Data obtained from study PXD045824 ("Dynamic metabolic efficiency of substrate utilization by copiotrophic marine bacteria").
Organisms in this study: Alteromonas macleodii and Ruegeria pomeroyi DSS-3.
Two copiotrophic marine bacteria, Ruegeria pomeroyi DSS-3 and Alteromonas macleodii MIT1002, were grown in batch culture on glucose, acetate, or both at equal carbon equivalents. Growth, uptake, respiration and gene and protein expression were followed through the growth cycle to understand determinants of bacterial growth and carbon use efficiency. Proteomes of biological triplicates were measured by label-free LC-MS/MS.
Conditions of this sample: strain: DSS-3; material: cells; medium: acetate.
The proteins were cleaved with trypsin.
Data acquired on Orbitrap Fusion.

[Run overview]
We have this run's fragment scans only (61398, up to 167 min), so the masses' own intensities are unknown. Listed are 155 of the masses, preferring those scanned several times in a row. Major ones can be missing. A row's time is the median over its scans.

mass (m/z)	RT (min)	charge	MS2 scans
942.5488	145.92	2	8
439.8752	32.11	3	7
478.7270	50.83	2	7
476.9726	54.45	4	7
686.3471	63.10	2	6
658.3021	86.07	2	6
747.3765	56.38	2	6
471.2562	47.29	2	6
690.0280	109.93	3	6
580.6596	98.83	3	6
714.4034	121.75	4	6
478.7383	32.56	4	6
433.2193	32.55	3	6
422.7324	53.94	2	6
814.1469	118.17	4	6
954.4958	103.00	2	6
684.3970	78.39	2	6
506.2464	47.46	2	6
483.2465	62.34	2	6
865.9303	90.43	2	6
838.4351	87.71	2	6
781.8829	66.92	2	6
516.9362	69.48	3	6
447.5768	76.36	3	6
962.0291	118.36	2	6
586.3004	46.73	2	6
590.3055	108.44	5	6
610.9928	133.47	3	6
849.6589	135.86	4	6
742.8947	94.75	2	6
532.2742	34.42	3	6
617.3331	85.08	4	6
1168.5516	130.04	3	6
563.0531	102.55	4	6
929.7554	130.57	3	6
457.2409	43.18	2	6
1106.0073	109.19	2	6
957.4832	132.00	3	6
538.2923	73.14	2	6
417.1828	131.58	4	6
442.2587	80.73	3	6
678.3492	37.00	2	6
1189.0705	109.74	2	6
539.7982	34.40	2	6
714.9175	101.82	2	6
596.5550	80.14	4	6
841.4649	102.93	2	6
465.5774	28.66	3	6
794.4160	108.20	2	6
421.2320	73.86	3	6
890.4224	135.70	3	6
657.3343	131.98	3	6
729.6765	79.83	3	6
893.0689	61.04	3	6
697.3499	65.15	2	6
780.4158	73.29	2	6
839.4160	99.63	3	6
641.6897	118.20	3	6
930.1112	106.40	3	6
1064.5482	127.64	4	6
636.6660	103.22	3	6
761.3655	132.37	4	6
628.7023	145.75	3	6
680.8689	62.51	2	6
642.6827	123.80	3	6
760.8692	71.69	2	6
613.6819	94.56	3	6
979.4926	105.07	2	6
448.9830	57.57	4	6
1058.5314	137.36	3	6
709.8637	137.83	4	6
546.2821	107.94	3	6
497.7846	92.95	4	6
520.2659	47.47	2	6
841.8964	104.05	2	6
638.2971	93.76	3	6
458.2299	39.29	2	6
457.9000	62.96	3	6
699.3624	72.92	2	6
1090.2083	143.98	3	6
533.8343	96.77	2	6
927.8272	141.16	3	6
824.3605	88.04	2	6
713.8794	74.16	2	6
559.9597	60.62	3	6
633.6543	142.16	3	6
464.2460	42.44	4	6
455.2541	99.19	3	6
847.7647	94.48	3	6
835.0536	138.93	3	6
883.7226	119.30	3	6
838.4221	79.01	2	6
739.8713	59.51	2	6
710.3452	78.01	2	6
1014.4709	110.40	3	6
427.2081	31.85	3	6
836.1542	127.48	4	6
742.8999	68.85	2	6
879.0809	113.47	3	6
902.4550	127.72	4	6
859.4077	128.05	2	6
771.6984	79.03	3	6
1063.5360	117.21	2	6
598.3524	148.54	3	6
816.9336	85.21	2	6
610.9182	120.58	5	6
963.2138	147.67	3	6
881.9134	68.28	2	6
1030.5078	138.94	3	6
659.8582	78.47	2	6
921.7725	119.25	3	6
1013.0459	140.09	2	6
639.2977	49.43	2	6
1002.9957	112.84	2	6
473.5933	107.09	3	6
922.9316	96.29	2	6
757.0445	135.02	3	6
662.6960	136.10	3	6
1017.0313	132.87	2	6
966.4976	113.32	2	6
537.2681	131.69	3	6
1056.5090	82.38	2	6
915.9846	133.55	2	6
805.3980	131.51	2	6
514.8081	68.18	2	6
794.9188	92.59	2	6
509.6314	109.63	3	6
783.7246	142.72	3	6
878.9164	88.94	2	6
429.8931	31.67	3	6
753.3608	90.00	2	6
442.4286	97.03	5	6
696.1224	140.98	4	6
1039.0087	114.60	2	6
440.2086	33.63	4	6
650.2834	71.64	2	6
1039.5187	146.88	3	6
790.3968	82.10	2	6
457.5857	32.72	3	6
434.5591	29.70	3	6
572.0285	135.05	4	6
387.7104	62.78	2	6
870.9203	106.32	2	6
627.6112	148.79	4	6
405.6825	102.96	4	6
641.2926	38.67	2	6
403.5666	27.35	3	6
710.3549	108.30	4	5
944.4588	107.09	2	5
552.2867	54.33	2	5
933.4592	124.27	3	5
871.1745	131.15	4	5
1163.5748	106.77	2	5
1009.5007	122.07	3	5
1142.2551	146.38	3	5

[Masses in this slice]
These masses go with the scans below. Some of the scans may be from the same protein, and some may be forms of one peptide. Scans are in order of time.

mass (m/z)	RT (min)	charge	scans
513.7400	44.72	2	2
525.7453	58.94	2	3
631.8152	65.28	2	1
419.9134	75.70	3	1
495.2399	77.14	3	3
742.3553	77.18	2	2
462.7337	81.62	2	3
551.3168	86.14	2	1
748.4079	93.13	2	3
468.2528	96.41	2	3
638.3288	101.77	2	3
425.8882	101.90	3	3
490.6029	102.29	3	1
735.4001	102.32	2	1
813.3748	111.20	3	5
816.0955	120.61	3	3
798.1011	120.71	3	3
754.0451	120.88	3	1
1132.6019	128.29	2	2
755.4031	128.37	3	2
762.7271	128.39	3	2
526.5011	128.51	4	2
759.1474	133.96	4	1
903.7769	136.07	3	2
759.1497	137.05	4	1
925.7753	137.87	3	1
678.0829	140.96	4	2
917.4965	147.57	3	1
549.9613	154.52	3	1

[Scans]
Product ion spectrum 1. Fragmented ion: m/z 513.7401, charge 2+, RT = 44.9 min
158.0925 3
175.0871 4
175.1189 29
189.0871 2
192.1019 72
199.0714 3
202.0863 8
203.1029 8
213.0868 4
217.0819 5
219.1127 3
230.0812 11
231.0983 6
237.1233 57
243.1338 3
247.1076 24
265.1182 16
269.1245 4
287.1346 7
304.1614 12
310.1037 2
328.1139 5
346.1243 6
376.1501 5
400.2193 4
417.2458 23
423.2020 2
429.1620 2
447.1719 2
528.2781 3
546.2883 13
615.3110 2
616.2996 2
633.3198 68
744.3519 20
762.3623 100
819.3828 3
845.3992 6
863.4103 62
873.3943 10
Rank 1: YTESEIER
Probability: 0.99
Peak assignments:
mz,ion
158.0925,y1-NH3
175.1189,y1
189.0871,int ES-CO
199.0714,int ES-H2O
203.1029,int TE-CO
213.0868,int TE-H2O
217.0819,int ES
231.0983,int TE
237.1233,a2
243.1338,int EI
247.1076,b2-H2O
265.1182,b2
287.1346,y2-NH3
304.1614,y2
328.1139,int ESE-H2O
346.1243,int ESE
376.1501,b3-H2O
400.2193,y3-NH3
417.2458,y3
423.2020,y7-H2O++
447.1719,int TESE
528.2781,y4-H2O
546.2883,y4
615.3110,y5-H2O
616.2996,y5-NH3
633.3198,y5
744.3519,y6-H2O
762.3623,y6
845.3992,y7-H2O
863.4103,y7

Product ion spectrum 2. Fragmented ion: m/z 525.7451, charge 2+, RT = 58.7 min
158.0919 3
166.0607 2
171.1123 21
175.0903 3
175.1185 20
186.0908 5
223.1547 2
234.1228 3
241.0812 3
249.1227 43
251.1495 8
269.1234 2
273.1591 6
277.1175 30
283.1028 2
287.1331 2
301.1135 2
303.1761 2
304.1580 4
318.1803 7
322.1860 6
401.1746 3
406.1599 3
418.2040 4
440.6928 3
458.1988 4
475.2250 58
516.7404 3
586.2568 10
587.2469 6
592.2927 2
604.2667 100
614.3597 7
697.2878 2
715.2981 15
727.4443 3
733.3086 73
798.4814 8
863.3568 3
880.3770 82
Rank 1: GIFEEGNER
Probability: 0.99
Peak assignments:
mz,ion
158.0919,y1-NH3
171.1123,b2
175.1185,y1
249.1227,int FE-CO
277.1175,int FE
283.1028,int EGN-H2O
287.1331,y2-NH3
301.1135,int EGN
304.1580,y2
318.1803,b3
401.1746,y3-NH3
406.1599,int FEE
418.2040,y3
440.6928,y7++
458.1988,y4-NH3
475.2250,y4
516.7404,p-H2O++
586.2568,y5-H2O
604.2667,y5
715.2981,y6-H2O
733.3086,y6
863.3568,y7-NH3
880.3770,y7

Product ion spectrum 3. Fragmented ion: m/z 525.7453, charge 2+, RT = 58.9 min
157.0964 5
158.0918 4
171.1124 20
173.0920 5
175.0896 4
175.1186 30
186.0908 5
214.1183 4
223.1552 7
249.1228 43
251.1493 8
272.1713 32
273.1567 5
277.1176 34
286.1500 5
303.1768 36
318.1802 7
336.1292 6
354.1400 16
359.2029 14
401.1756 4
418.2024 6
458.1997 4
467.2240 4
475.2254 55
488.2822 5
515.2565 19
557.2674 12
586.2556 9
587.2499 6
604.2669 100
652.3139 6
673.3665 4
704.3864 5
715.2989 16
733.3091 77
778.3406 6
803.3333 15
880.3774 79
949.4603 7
Same precursor as scan 2 and at about the same time. The peaks in common include scan 2's b2, b3, y1, y3, y4, y5, y6 and y7.
Rank 1: GIFEEGNER
Probability: 0.99
Peak assignments:
mz,ion
158.0918,y1-NH3
171.1124,b2
175.1186,y1
249.1228,int FE-CO
277.1176,int FE
286.1500,y2-H2O
318.1802,b3
401.1756,y3-NH3
418.2024,y3
458.1997,y4-NH3
475.2254,y4
586.2556,y5-H2O
604.2669,y5
715.2989,y6-H2O
733.3091,y6
880.3774,y7
Further peaks fit a co-eluting peptide: SEHILGTALHPDQR (3+), giving y2 303.1768, b3 354.1400, b4 467.2240, y4 515.2565, y5 652.3139

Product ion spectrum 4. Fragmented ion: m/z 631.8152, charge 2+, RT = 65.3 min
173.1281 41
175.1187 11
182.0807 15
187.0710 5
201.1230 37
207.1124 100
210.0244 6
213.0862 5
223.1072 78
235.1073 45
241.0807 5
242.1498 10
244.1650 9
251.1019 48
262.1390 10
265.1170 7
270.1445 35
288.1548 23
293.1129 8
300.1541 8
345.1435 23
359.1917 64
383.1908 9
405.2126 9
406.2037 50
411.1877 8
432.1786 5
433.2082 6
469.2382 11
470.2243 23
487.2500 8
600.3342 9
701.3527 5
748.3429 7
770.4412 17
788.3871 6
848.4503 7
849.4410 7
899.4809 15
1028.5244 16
Rank 1: AYEEGLIQPDK
Probability: 0.99
Peak assignments:
mz,ion
207.1124,a2
235.1073,b2
262.1390,y2
300.1541,int EGL
359.1917,y3
469.2382,y4-H2O
470.2243,y4-NH3
487.2500,y4
600.3342,y5
770.4412,y7
899.4809,y8
1028.5244,y9

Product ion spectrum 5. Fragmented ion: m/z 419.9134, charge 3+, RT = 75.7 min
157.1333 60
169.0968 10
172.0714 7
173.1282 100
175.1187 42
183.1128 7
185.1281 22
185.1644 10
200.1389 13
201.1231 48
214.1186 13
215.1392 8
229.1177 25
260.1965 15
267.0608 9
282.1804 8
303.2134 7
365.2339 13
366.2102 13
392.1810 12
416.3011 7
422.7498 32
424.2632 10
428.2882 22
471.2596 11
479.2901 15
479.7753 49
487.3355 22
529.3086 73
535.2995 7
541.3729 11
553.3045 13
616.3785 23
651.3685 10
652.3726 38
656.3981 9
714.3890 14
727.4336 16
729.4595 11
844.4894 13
Rank 1: SLVNLGTEIRR
Probability: 0.99
Peak assignments:
mz,ion
173.1282,a2
175.1187,y1
183.1128,b2-H2O
201.1231,b2
214.1186,int VN
282.1804,b3-H2O
366.2102,y6++
422.7498,y7++
471.2596,y8-NH3++
479.7753,y8++
529.3086,y9++
714.3890,y6-NH3
844.4894,y7

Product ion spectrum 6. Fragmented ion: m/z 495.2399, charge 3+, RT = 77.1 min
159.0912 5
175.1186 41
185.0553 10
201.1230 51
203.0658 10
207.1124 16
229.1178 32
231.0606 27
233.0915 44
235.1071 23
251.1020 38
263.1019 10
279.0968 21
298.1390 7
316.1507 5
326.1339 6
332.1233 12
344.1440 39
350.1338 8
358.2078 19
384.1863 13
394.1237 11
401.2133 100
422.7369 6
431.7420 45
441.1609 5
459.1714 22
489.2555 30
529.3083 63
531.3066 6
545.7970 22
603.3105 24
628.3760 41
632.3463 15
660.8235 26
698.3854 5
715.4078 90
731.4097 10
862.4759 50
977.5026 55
Rank 1: YDDLDFSVKPER
Probability: 0.99
Peak assignments:
mz,ion
175.1186,y1
201.1230,int DL-CO
203.0658,int DD-CO
207.1124,int FS-CO
229.1178,int DL
231.0606,int DD
235.1071,int FS
251.1020,a2
263.1019,int DF
279.0968,b2
332.1233,int DFS-H2O
344.1440,int DDL
350.1338,int DFS
358.2078,y6++
384.1863,y3-NH3
394.1237,b3
401.2133,y3
422.7369,y7-H2O++
431.7420,y7++
459.1714,int DDLD
489.2555,y8++
529.3083,y4
545.7970,y9++
603.3105,y10++
628.3760,y5
660.8235,y11++
698.3854,y6-NH3
715.4078,y6
862.4759,y7
977.5026,y8

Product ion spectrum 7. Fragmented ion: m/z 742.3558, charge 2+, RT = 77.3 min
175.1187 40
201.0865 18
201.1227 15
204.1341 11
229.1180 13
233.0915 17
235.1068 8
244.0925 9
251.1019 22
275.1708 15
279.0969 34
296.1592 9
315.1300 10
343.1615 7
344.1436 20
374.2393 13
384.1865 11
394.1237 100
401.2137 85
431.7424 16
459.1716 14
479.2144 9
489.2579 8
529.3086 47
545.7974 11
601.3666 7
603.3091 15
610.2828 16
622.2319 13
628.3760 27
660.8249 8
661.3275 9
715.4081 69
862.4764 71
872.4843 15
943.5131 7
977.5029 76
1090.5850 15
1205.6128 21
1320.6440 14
Same neutral mass as scan 6, at another charge and at about the same time. Recurring here: that scan's y6, y7, y7++, y8, y8++, y9++, y10++ and y11++.
Rank 1: YDDLDFSVKPER
Probability: 0.99
Peak assignments:
mz,ion
175.1187,y1
201.1227,int DL-CO
229.1180,int DL
235.1068,int FS
251.1019,a2
279.0969,b2
344.1436,int DDL
384.1865,y3-NH3
394.1237,b3
401.2137,y3
431.7424,y7++
459.1716,int DDLD
489.2579,y8++
529.3086,y4
545.7974,y9++
603.3091,y10++
622.2319,b5
628.3760,y5
660.8249,y11++
661.3275,y11++ 13C
715.4081,y6
862.4764,y7
977.5029,y8
1090.5850,y9
1205.6128,y10
1320.6440,y11

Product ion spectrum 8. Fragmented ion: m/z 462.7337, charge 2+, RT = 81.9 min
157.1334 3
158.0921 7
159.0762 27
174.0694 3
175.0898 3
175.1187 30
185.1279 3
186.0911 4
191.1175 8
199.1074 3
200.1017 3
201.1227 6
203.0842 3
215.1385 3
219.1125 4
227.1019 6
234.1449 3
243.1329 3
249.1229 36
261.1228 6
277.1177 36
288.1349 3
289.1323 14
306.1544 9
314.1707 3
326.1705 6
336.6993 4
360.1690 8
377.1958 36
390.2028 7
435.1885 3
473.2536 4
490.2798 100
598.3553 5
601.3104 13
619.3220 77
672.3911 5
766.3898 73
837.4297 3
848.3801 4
Rank 1: SAFELAMR
Probability: 0.99
Peak assignments:
mz,ion
157.1334,int LA-CO
158.0921,y1-NH3
159.0762,b2
175.0898,int AM-CO
175.1187,y1
185.1279,int LA
191.1175,int AF-CO
203.0842,int AM
215.1385,int EL-CO
219.1125,int AF
243.1329,int EL
249.1229,int FE-CO
277.1177,int FE
288.1349,b3-H2O
289.1323,y2-NH3
314.1707,int ELA
360.1690,y3-NH3
377.1958,y3
390.2028,int FEL
435.1885,b4
473.2536,y4-NH3
490.2798,y4
601.3104,y5-H2O
619.3220,y5
766.3898,y6
837.4297,y7

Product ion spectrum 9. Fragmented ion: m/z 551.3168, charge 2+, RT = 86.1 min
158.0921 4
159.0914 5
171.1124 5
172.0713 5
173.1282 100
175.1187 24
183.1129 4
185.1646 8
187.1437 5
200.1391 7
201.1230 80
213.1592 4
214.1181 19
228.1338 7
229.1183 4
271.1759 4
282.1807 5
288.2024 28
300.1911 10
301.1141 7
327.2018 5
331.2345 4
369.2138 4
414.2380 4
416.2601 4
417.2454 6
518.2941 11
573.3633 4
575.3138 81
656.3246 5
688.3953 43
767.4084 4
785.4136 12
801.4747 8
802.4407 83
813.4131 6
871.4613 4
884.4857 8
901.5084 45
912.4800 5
Relative to scan 5, this peptide measures about 156.10 Da lighter. Recurring here: that scan's b2 and y1. Moved by the same mass: scan 5's y7 to 688.3953 (y6 here).
Rank 1: SLVNLGTEIR
Probability: 0.99
Peak assignments:
mz,ion
158.0921,y1-NH3
171.1124,int LG
173.1282,a2
175.1187,y1
183.1129,b2-H2O
185.1646,int LV-CO
200.1391,int NL-CO
201.1230,b2
213.1592,int LV
214.1181,int VN
228.1338,int NL
271.1759,y2-NH3
282.1807,b3-H2O
288.2024,y2
300.1911,b3
327.2018,int LVN
414.2380,b4
417.2454,y3
518.2941,y4
575.3138,y5
688.3953,y6
785.4136,y7-NH3
802.4407,y7
884.4857,y8-NH3
901.5084,y8
Further peaks fit a co-eluting peptide: NGELDLEALK (2+), giving b2 172.0713, b3 301.1141, y3 331.2345, y5 573.3633, y7 801.4747

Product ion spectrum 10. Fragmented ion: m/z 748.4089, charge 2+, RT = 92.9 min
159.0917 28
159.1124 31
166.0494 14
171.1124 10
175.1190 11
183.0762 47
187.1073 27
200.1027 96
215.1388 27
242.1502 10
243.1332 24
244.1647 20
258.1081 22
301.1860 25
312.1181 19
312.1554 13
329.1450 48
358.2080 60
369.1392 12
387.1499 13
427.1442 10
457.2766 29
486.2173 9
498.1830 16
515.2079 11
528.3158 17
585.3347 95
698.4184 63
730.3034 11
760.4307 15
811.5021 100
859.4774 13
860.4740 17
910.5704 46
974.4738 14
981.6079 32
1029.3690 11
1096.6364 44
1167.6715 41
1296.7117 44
Rank 1: AQEADAVLLGAVGGPK
Probability: 0.99
Peak assignments:
mz,ion
171.1124,int AV
183.0762,b2-NH3
200.1027,b2
242.1502,int LGA
244.1647,y2
258.1081,int QE
301.1860,y3
312.1181,b3-NH3
329.1450,b3
358.2080,y4
387.1499,int EADA
457.2766,y5
498.1830,b5-NH3
515.2079,b5
528.3158,y6
585.3347,y7
698.4184,y8
811.5021,y9
910.5704,y10
981.6079,y11
1096.6364,y12
1167.6715,y13
1296.7117,y14

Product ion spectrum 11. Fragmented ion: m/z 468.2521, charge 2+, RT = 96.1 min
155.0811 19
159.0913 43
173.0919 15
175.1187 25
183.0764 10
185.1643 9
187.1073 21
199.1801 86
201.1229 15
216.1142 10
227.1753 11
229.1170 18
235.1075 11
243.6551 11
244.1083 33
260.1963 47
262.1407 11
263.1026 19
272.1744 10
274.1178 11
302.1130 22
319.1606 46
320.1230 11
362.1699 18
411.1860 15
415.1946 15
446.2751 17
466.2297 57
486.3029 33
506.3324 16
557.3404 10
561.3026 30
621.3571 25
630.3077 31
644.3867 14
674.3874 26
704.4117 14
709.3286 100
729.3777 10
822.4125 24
Rank 1: IIGWFGDK
Probability: 0.99
Peak assignments:
mz,ion
159.0913,immonium W
199.1801,a2
227.1753,b2
262.1407,y2
319.1606,y3
320.1230,int FGD
466.2297,y4
709.3286,y6
822.4125,y7

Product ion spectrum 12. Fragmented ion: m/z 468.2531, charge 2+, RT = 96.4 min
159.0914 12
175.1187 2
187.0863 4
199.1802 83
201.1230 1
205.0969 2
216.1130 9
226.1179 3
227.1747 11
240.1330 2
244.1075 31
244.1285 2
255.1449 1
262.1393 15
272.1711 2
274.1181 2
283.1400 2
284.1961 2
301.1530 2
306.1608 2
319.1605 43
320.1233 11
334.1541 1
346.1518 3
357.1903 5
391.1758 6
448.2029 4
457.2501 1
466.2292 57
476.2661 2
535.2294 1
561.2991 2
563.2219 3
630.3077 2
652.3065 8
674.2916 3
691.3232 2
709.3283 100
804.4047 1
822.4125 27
Same precursor as scan 11 and at about the same time. Recurring here: that scan's b2, y2, y3, y4, y6 and y7.
Rank 1: IIGWFGDK
Probability: 0.99
Peak assignments:
mz,ion
159.0914,immonium W
199.1802,a2
205.0969,int FG
216.1130,int GW-CO
227.1747,b2
244.1075,int GW
244.1285,y2-H2O
262.1393,y2
284.1961,b3
301.1530,y3-H2O
306.1608,int WF-CO
319.1605,y3
320.1233,int FGD
334.1541,int WF
357.1903,int IGW
391.1758,int GWF
466.2292,y4
652.3065,y5
691.3232,y6-H2O
709.3283,y6
804.4047,y7-H2O
822.4125,y7

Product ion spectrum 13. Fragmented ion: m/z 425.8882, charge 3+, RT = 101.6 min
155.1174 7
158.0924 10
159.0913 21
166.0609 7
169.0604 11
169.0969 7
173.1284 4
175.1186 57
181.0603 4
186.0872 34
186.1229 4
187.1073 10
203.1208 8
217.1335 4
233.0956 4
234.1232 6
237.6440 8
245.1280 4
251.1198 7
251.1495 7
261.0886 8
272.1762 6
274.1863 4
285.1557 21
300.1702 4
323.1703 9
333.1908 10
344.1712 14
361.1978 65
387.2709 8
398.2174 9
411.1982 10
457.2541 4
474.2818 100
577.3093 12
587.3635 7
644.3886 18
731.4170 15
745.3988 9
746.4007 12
Rank 1: ANVMESGILWR
Probability: 0.99
Peak assignments:
mz,ion
158.0924,a2
159.0913,immonium W
169.0604,b2-NH3
175.1186,y1
186.0872,b2
233.0956,int ME-CO
237.6440,y3++
261.0886,int ME
272.1762,int LW-CO
285.1557,b3
300.1702,int LW
344.1712,y2-NH3
361.1978,y2
457.2541,y3-NH3
474.2818,y3
587.3635,y4
644.3886,y5
731.4170,y6

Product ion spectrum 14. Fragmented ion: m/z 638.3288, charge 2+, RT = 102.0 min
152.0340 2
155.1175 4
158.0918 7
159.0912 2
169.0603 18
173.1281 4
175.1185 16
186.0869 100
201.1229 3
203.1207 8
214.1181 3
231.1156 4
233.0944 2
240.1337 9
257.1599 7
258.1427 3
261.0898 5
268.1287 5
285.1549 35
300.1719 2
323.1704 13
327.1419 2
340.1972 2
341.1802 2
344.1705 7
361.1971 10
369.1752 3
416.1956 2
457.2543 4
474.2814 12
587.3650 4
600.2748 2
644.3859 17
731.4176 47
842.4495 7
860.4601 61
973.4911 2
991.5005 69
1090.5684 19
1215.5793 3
The same neutral mass as scan 13, at another charge and at about the same time. Recurring here: scan 13's b2, b3, y1, y2, y3, y4, y5 and y6.
Rank 1: ANVMESGILWR
Probability: 0.99
Peak assignments:
mz,ion
158.0918,a2
159.0912,immonium W
169.0603,b2-NH3
175.1185,y1
186.0869,b2
203.1207,int VM-CO
214.1181,int NV
231.1156,int VM
233.0944,int ME-CO
240.1337,int SGI-H2O
257.1599,a3
258.1427,int SGI
261.0898,int ME
268.1287,b3-NH3
285.1549,b3
300.1719,int LW
344.1705,y2-NH3
361.1971,y2
416.1956,b4
457.2543,y3-NH3
474.2814,y3
587.3650,y4
644.3859,y5
731.4176,y6
842.4495,y7-H2O
860.4601,y7
973.4911,y8-H2O
991.5005,y8
1090.5684,y9

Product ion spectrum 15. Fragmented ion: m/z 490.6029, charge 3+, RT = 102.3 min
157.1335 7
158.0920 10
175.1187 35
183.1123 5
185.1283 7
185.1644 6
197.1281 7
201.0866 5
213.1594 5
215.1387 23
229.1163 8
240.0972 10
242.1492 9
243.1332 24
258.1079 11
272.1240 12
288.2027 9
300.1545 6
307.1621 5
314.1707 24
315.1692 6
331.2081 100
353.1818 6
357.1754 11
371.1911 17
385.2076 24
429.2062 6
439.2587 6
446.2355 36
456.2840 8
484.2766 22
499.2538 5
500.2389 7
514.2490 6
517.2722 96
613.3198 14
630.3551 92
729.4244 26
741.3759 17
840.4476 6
Rank 1: LEAAVEQVLADGVR
Probability: 0.99
Peak assignments:
mz,ion
157.1335,int LA-CO
158.0920,y1-NH3
175.1187,y1
185.1283,int LA
185.1644,int VL-CO
201.0866,int EA
213.1594,int VL
215.1387,a2
229.1163,int VE
240.0972,int EQ-H2O
242.1492,int AAV
243.1332,b2
258.1079,int EQ
272.1240,int EAA
300.1545,int AVE
314.1707,b3
331.2081,y3
357.1754,int VEQ
371.1911,int EAAV
385.2076,b4
429.2062,y4-NH3
446.2355,y4
456.2840,a5
484.2766,b5
517.2722,y5
613.3198,b6
630.3551,y6
729.4244,y7
741.3759,b7
840.4476,b8

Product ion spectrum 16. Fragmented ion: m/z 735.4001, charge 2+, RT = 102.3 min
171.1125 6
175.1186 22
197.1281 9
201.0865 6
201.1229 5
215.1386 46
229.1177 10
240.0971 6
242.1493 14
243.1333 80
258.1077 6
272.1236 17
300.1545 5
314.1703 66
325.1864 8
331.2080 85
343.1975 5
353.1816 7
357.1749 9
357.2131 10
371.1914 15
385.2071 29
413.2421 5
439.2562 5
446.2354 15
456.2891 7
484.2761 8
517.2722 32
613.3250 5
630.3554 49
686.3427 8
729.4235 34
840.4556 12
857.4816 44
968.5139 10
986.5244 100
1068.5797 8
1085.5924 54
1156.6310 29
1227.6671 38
Same neutral mass as scan 15, at another charge and at about the same time. Recurring here: that scan's b4, b5, y1, y3, y4, y5, y6 and y7.
Rank 1: LEAAVEQVLADGVR
Probability: 0.99
Peak assignments:
mz,ion
171.1125,int AV
175.1186,y1
201.0865,int EA
201.1229,int VE-CO
215.1386,a2
229.1177,int VE
240.0971,int EQ-H2O
242.1493,int AAV
243.1333,b2
258.1077,int EQ
272.1236,int EAA
300.1545,int AVE
314.1703,b3
331.2080,y3
357.1749,int VEQ
357.2131,a4
371.1914,int EAAV
385.2071,b4
446.2354,y4
484.2761,b5
517.2722,y5
630.3554,y6
729.4235,y7
857.4816,y8
968.5139,y9-H2O
986.5244,y9
1085.5924,y10
1156.6310,y11
1227.6671,y12

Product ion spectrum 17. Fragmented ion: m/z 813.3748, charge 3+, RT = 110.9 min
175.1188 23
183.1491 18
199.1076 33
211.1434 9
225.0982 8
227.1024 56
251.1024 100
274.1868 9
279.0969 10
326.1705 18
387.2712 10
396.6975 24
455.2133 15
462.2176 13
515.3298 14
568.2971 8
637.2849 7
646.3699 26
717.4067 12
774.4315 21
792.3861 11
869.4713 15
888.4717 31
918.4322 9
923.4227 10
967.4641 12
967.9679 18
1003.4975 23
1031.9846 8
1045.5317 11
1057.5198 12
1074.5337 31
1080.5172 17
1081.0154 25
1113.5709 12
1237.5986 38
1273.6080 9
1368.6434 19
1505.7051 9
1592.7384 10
Rank 1: DYPEVELSHMYADNGAMQLVR
Probability: 0.99
Peak assignments:
mz,ion
175.1188,y1
199.1076,int PE-CO
225.0982,int SH
227.1024,int PE
251.1024,a2
274.1868,y2
279.0969,b2
326.1705,int PEV
387.2712,y3
455.2133,int PEVE
515.3298,y4
568.2971,int PEVEL
646.3699,y5
717.4067,y6
774.4315,y7
888.4717,y8
967.4641,y17++
967.9679,y17++ 13C
1003.4975,y9
1031.9846,y18++
1057.5198,y10-NH3
1074.5337,y10
1080.5172,y19++
1081.0154,y19++ 13C
1237.5986,y11
1368.6434,y12
1505.7051,y13
1592.7384,y14

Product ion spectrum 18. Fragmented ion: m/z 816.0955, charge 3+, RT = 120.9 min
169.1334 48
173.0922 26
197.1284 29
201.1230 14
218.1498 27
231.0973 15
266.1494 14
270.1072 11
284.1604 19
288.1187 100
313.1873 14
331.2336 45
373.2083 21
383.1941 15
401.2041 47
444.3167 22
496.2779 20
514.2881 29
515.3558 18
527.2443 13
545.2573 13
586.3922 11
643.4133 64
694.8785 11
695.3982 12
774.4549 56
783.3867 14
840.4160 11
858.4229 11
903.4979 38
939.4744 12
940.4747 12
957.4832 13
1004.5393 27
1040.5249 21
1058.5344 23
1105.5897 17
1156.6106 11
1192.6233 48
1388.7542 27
Rank 1: TADLLGTEGVTPVSTTEMGAAILAK
Probability: 0.99
Peak assignments:
mz,ion
169.1334,int PV-CO
173.0922,b2
197.1284,int PV
201.1230,y2-NH3
218.1498,y2
231.0973,int TE
266.1494,int PVS-H2O
270.1072,b3-H2O
284.1604,int PVS
288.1187,b3
313.1873,int GAAI
331.2336,y3
373.2083,a4
383.1941,b4-H2O
401.2041,b4
444.3167,y4
496.2779,b5-H2O
514.2881,b5
515.3558,y5
586.3922,y6
643.4133,y7
694.8785,y14++
774.4549,y8
783.3867,b8-H2O
840.4160,b9-H2O
858.4229,b9
903.4979,y9
939.4744,b10-H2O
940.4747,b10-H2O 13C
957.4832,b10
1004.5393,y10
1040.5249,b11-H2O
1058.5344,b11
1105.5897,y11
1192.6233,y12
1388.7542,y14

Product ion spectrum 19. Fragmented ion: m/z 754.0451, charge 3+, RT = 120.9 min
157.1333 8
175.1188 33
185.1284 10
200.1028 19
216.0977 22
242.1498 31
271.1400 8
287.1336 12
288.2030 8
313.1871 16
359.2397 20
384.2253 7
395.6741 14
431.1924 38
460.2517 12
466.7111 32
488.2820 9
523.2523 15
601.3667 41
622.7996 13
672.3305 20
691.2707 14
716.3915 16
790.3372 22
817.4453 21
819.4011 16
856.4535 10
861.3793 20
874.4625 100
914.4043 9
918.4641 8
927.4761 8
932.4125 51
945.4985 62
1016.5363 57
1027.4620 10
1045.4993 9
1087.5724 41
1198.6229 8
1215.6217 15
Rank 1: SQAM(ox)GEAVAALQAAAGTDLEALR
Probability: 0.99
Peak assignments:
mz,ion
157.1333,int AL-CO
175.1188,y1
185.1284,int AL
200.1028,int QA
216.0977,b2
242.1498,int LQ
271.1400,int QAA
287.1336,b3
288.2030,y2
313.1871,int ALQ
359.2397,y3
384.2253,int AALQ
488.2820,y4
601.3667,y5
691.2707,b7
716.3915,y6
790.3372,b8
817.4453,y7
856.4535,y8-H2O
861.3793,b9
874.4625,y8
914.4043,b10-H2O
932.4125,b10
945.4985,y9
1016.5363,y10
1045.4993,b11
1087.5724,y11
1215.6217,y12

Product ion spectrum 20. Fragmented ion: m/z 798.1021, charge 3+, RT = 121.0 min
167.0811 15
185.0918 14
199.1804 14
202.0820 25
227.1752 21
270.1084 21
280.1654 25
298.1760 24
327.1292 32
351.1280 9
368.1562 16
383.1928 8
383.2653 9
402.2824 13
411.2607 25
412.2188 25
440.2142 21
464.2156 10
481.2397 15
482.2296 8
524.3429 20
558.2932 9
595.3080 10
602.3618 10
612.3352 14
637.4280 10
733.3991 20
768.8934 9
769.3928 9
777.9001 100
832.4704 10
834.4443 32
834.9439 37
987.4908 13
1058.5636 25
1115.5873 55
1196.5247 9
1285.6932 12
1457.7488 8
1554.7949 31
Rank 1: SNPSLLILPGDGIGPEVMAEVRK
Probability: 0.99
Peak assignments:
mz,ion
167.0811,int PS-H2O
185.0918,int PS
199.1804,int LL-CO
202.0820,b2
227.1752,int LL
270.1084,int PGD
280.1654,int PSL-H2O
298.1760,int PSL
327.1292,int PGDG
368.1562,b4-H2O
383.1928,int LPGD
402.2824,y3
411.2607,int PSLL
412.2188,int NPSL
440.2142,int PGDGI
481.2397,b5-H2O
482.2296,b5-NH3
524.3429,int PSLLI
558.2932,y10++
595.3080,b6-NH3
602.3618,y5
612.3352,b6
637.4280,int PSLLIL
733.3991,y6
768.8934,y15-H2O++
769.3928,y15-NH3++
777.9001,y15++
832.4704,y7
834.4443,y16++
834.9439,y16++ 13C
1058.5636,y9
1115.5873,y10
1285.6932,y12
1457.7488,y14
1554.7949,y15

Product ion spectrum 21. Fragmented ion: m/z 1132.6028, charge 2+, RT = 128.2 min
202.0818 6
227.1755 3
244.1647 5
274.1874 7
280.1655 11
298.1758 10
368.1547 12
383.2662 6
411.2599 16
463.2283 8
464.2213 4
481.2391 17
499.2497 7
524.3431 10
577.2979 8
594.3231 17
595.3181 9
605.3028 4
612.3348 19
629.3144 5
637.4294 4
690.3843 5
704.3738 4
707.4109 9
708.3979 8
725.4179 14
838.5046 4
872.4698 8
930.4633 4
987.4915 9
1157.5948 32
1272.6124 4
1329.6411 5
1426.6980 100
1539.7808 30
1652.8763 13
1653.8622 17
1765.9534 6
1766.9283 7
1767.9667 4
Compared with scan 20, this peptide measures about 128.09 Da lighter. Shared peaks include scan 20's b2 and b6. Shifted by that mass: that scan's y3 to 274.1874 (y2 here), y6 to 605.3028 (y5 here), y7 to 704.3738 (y6 here), y9 to 930.4633 (y8 here), y10 to 987.4915 (y9 here).
Rank 1: SNPSLLILPGDGIGPEVMAEVR
Probability: 0.99
Peak assignments:
mz,ion
202.0818,b2
227.1755,int LL
274.1874,y2
280.1655,int PSL-H2O
298.1758,int PSL
368.1547,b4-H2O
411.2599,int PSLL
481.2391,b5-H2O
499.2497,b5
524.3431,int PSLLI
594.3231,b6-H2O
605.3028,y5
612.3348,b6
637.4294,int PSLLIL
704.3738,y6
707.4109,b7-H2O
708.3979,b7-NH3
725.4179,b7
838.5046,b8
930.4633,y8
987.4915,y9
1157.5948,y11
1272.6124,y12
1329.6411,y13
1426.6980,y14
1539.7808,y15
1652.8763,y16
1765.9534,y17

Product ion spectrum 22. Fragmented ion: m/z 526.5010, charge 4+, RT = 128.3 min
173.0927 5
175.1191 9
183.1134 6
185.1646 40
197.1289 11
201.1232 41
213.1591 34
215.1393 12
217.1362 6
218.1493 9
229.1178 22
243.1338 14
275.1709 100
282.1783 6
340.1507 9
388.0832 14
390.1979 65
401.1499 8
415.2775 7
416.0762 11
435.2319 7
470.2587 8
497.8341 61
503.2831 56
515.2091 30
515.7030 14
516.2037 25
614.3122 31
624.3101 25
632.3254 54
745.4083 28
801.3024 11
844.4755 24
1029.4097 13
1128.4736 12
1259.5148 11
Rank 1: none found

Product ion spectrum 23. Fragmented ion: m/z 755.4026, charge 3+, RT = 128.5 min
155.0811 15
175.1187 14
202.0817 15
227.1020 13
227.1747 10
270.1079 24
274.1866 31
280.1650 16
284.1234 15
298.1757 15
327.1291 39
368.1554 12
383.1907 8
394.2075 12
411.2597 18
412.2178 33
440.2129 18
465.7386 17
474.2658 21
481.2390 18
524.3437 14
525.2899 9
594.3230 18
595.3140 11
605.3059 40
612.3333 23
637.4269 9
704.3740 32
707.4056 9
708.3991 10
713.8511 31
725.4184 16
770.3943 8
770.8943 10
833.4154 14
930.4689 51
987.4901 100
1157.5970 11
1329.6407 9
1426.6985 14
The same neutral mass as scan 21, at another charge and at about the same time. Recurring here: scan 21's y2, y5, y6, y8, y9, y11, y13 and y14.
Rank 1: SNPSLLILPGDGIGPEVMAEVR
Probability: 0.99
Peak assignments:
mz,ion
155.0811,int PG
175.1187,y1
202.0817,b2
227.1020,int PE
227.1747,int LL
270.1079,int PGD
274.1866,y2
280.1650,int PSL-H2O
284.1234,int GPE
298.1757,int PSL
327.1291,int PGDG
368.1554,b4-H2O
383.1907,int LPGD
411.2597,int PSLL
412.2178,int NPSL
440.2129,int PGDGI
465.7386,y8++
474.2658,y4
481.2390,b5-H2O
524.3437,int PSLLI
594.3230,b6-H2O
605.3059,y5
612.3333,b6
637.4269,int PSLLIL
704.3740,y6
707.4056,b7-H2O
713.8511,y14++
725.4184,b7
770.3943,y15++
770.8943,y15++ 13C
833.4154,y7
930.4689,y8
987.4901,y9
1157.5970,y11
1329.6407,y13
1426.6985,y14

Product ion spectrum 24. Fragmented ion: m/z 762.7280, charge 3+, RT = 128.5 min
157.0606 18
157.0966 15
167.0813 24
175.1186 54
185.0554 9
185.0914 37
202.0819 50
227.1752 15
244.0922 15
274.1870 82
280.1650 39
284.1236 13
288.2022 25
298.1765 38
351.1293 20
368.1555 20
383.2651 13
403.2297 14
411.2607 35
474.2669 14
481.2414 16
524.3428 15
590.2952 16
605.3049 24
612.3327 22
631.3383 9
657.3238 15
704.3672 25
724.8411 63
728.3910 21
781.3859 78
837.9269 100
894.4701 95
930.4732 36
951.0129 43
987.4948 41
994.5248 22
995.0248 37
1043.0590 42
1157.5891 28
Relative to scan 21, the neutral mass is about 21.97 Da heavier. Shared peaks include that scan's b2, b6, y2, y5, y6, y8, y9 and y11.
Rank 1: SNPSLLILPGDGIGPEVMAEVR plus a sodium ion in place of a proton (+21.982 Da), site not determined
Probability: 0.90
Peak assignments:
mz,ion
157.0966,int PS-CO
167.0813,int PS-H2O
175.1186,y1
185.0554,b2-NH3
185.0914,int PS
202.0819,b2
227.1752,int LL
274.1870,y2
280.1650,int PSL-H2O
284.1236,int GPE
298.1765,int PSL
368.1555,b4-H2O
403.2297,y3
411.2607,int PSLL
474.2669,y4
481.2414,b5-H2O
524.3428,int PSLLI
605.3049,y5
612.3327,b6
704.3672,y6
724.8411,y14++
781.3859,y15++
837.9269,y16++
894.4701,y17++
930.4732,y8
951.0129,y18++
987.4948,y9
994.5248,y19++
995.0248,y19++ 13C
1043.0590,y20++
1157.5891,y11

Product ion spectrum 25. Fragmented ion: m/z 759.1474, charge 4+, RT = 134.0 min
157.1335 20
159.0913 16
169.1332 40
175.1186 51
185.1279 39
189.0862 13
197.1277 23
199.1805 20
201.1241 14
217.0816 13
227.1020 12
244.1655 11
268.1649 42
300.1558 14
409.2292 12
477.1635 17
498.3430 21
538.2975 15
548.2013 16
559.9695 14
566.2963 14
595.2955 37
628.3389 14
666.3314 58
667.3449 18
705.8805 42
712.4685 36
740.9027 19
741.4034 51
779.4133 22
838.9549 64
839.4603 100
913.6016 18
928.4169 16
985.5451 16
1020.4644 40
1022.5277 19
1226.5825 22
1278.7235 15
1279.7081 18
Rank 1: ESYDAILTHDVIPVAMGGDHSITLPILR
Probability: 0.90
Peak assignments:
mz,ion
175.1186,y1
189.0862,a2
217.0816,b2
268.1649,int PVA
300.1558,int DAI
477.1635,b4-H2O
498.3430,y4
548.2013,b5-H2O
712.4685,y6
740.9027,y14++
838.9549,y16++
839.4603,y16++ 13C
1226.5825,b11-H2O
1278.7235,y12

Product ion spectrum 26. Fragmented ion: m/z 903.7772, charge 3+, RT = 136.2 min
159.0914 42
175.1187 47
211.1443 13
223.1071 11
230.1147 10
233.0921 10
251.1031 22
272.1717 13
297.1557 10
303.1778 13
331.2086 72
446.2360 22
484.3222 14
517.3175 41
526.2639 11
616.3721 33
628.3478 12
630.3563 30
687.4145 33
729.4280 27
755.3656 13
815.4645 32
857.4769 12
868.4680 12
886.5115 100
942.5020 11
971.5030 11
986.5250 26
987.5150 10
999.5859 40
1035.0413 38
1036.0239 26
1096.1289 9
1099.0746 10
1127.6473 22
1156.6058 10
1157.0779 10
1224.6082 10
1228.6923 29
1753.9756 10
Compared with scan 15, this peptide measures about 1239.52 Da heavier. Shared peaks include that scan's y1, y3, y4, y6 and y7.
Rank 1: YSFDQGAEADRLEAAVEQVLADGVR
Probability: 0.90
Peak assignments:
mz,ion
175.1187,y1
223.1071,a2
233.0921,b2-H2O
251.1031,b2
331.2086,y3
446.2360,y4
630.3563,y6
729.4280,y7
857.4769,y8
986.5250,y9
1035.0413,y20++
1099.0746,y21++

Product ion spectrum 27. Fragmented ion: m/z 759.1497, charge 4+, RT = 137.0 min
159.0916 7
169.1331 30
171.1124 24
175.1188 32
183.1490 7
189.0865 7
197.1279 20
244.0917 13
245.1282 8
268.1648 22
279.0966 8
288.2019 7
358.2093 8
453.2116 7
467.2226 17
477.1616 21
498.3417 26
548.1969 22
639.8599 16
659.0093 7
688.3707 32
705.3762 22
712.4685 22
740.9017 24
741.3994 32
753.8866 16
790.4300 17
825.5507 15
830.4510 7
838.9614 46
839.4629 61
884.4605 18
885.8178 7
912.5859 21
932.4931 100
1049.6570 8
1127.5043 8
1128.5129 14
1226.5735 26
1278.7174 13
Same precursor as scan 25, but 3 min later. Shared peaks include scan 25's y1, y4, y6, y12, y14++ and y16++.
Rank 1: ESYDAILTHDVIPVAMGGDHSITLPILR
Probability: 0.90
Peak assignments:
mz,ion
169.1331,int PV-CO
171.1124,int VA
175.1188,y1
189.0865,a2
197.1279,int PV
268.1648,int PVA
279.0966,int YD
288.2019,y2
453.2116,int THDV
467.2226,int LTHD
477.1616,b4-H2O
498.3417,y4
548.1969,b5-H2O
639.8599,y12++
705.3762,y13++
712.4685,y6
740.9017,y14++
741.3994,y14++ 13C
790.4300,y15++
825.5507,y7
830.4510,y16-NH3++
838.9614,y16++
839.4629,y16++ 13C
912.5859,y8
1049.6570,y9
1127.5043,b10-H2O
1226.5735,b11-H2O
1278.7174,y12

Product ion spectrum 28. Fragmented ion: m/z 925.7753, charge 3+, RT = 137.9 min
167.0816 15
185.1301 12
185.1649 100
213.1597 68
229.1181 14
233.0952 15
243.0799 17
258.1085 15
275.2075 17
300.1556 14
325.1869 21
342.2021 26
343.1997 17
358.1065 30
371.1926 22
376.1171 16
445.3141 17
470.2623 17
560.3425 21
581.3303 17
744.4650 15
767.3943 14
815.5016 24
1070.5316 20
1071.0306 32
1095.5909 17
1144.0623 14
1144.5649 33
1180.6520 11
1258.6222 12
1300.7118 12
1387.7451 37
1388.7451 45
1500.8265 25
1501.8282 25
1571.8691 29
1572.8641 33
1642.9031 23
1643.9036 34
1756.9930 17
Rank 1: EMDLFSNLRPAQC(cam)FDALADFSSLK
Probability: 0.60
Peak assignments:
mz,ion
233.0952,a2
243.0799,b2-H2O
358.1065,b3-H2O
376.1171,b3
581.3303,y5
767.3943,y7
1070.5316,y19++
1071.0306,y19++ 13C
1144.0623,y20++
1144.5649,y20++ 13C

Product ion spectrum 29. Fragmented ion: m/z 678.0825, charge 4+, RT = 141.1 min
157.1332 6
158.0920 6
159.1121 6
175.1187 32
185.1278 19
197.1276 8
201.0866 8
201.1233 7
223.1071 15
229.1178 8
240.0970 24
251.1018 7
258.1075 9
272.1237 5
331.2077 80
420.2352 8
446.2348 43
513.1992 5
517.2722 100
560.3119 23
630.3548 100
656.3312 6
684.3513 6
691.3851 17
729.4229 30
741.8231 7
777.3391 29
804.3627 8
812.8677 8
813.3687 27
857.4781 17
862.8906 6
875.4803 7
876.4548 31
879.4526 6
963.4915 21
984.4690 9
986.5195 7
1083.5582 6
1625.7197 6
The same neutral mass as scan 26, in a different charge state, but 5 min later. Recurring here: scan 26's b2, y1, y3, y4, y6, y7, y8 and y9.
Rank 1: YSFDQGAEADRLEAAVEQVLADGVR
Probability: 0.99
Peak assignments:
mz,ion
157.1332,int LA-CO
158.0920,y1-NH3
175.1187,y1
185.1278,int LA
201.0866,int AE
201.1233,int VE-CO
223.1071,a2
229.1178,int VE
240.0970,int EQ-H2O
251.1018,b2
258.1075,int EQ
272.1237,int AEA
331.2077,y3
420.2352,y8-H2O++
446.2348,y4
513.1992,b4
517.2722,y5
630.3548,y6
729.4229,y7
741.8231,b13++
777.3391,b14++
812.8677,b15++
857.4781,y8
986.5195,y9

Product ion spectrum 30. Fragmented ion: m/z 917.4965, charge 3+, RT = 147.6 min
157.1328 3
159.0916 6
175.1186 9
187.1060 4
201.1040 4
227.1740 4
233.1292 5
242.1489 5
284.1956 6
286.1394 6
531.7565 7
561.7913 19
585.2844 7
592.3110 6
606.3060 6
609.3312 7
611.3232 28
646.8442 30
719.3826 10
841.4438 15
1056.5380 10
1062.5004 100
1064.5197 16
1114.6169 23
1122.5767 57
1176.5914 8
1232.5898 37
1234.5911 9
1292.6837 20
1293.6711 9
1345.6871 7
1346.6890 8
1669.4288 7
Rank 1: LPQAQALDGLDVAILGIPMDIGTSWR
Probability: 0.90
Peak assignments:
mz,ion
159.0916,immonium W
175.1186,y1
227.1740,int IL
284.1956,int VAI
286.1394,int LDG
531.7565,y9++
592.3110,b6-NH3
606.3060,y5
609.3312,b6
719.3826,y6
1062.5004,y9
1122.5767,b11
1292.6837,b13
1345.6871,y12
1346.6890,y12 13C

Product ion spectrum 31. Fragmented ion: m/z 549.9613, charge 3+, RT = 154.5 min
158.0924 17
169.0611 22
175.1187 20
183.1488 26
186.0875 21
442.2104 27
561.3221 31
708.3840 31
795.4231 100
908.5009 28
Rank 1: ANPIAC(cam)ILSFAMALR
Probability: 0.90
Peak assignments:
mz,ion
158.0924,a2
169.0611,b2-NH3
175.1187,y1
186.0875,b2
442.2104,int PIAC(cam)
561.3221,y5
708.3840,y6
795.4231,y7
908.5009,y8

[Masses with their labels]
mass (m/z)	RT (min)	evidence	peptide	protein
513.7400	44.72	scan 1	YTESEIER	leuB
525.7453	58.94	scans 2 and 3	GIFEEGNER	leuB
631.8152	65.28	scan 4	AYEEGLIQPDK	speB-2
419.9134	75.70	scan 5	SLVNLGTEIRR	speB-2
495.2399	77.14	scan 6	YDDLDFSVKPER	leuB
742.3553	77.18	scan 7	YDDLDFSVKPER	leuB
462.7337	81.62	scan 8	SAFELAMR	leuB
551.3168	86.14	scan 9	SLVNLGTEIR	speB-2
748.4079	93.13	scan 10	AQEADAVLLGAVGGPK	leuB
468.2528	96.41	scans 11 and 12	IIGWFGDK	leuB
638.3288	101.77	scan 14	ANVMESGILWR	leuB
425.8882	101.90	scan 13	ANVMESGILWR	leuB
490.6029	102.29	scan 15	LEAAVEQVLADGVR	leuB
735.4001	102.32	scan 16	LEAAVEQVLADGVR	leuB
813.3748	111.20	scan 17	DYPEVELSHMYADNGAMQLVR	leuB
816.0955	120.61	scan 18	TADLLGTEGVTPVSTTEMGAAILAK	leuB
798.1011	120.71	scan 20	SNPSLLILPGDGIGPEVMAEVRK	leuB
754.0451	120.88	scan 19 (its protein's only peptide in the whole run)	SQAM(ox)GEAVAALQAAAGTDLEALR	cycF (rests on one peptide)
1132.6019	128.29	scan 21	SNPSLLILPGDGIGPEVMAEVR	leuB
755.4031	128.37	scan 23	SNPSLLILPGDGIGPEVMAEVR	leuB
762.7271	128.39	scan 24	SNPSLLILPGDGIGPEVMAEVR + a sodium ion in place of a proton (+21.982 Da) (site open)	leuB
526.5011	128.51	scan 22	not assigned	-
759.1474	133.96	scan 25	ESYDAILTHDVIPVAMGGDHSITLPILR	speB-2
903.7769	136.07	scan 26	YSFDQGAEADRLEAAVEQVLADGVR	leuB
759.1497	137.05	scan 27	ESYDAILTHDVIPVAMGGDHSITLPILR	speB-2
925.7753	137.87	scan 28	EMDLFSNLRPAQC(cam)FDALADFSSLK (uncertain)	leuB, if the peptide is right
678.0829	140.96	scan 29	YSFDQGAEADRLEAAVEQVLADGVR	leuB
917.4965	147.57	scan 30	LPQAQALDGLDVAILGIPMDIGTSWR	speB-2
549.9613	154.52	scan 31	ANPIAC(cam)ILSFAMALR	leuB

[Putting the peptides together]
- Scans 1, 2, 3, 6, 7, 8, 10, 11, 12, 13, 14, 15, 16, 17, 18, 20, 21, 23, 24, 26, 29 and 31: 14 peptides of 3-isopropylmalate dehydrogenase (leuB, Q5LWZ5). These scans cover residues 2-32, 64-91, 148-156, 164-171, 175-182, 193-203, 212-232 and 298-362 of its 367 residues. Scan 28 may belong here too.
- Scans 4, 5, 9, 25, 27 and 30: 5 peptides of Agmatinase (speB-2, Q5LQM4). These scans cover residues 25-50, 106-133, 171-181 and 217-227 of its 315 residues.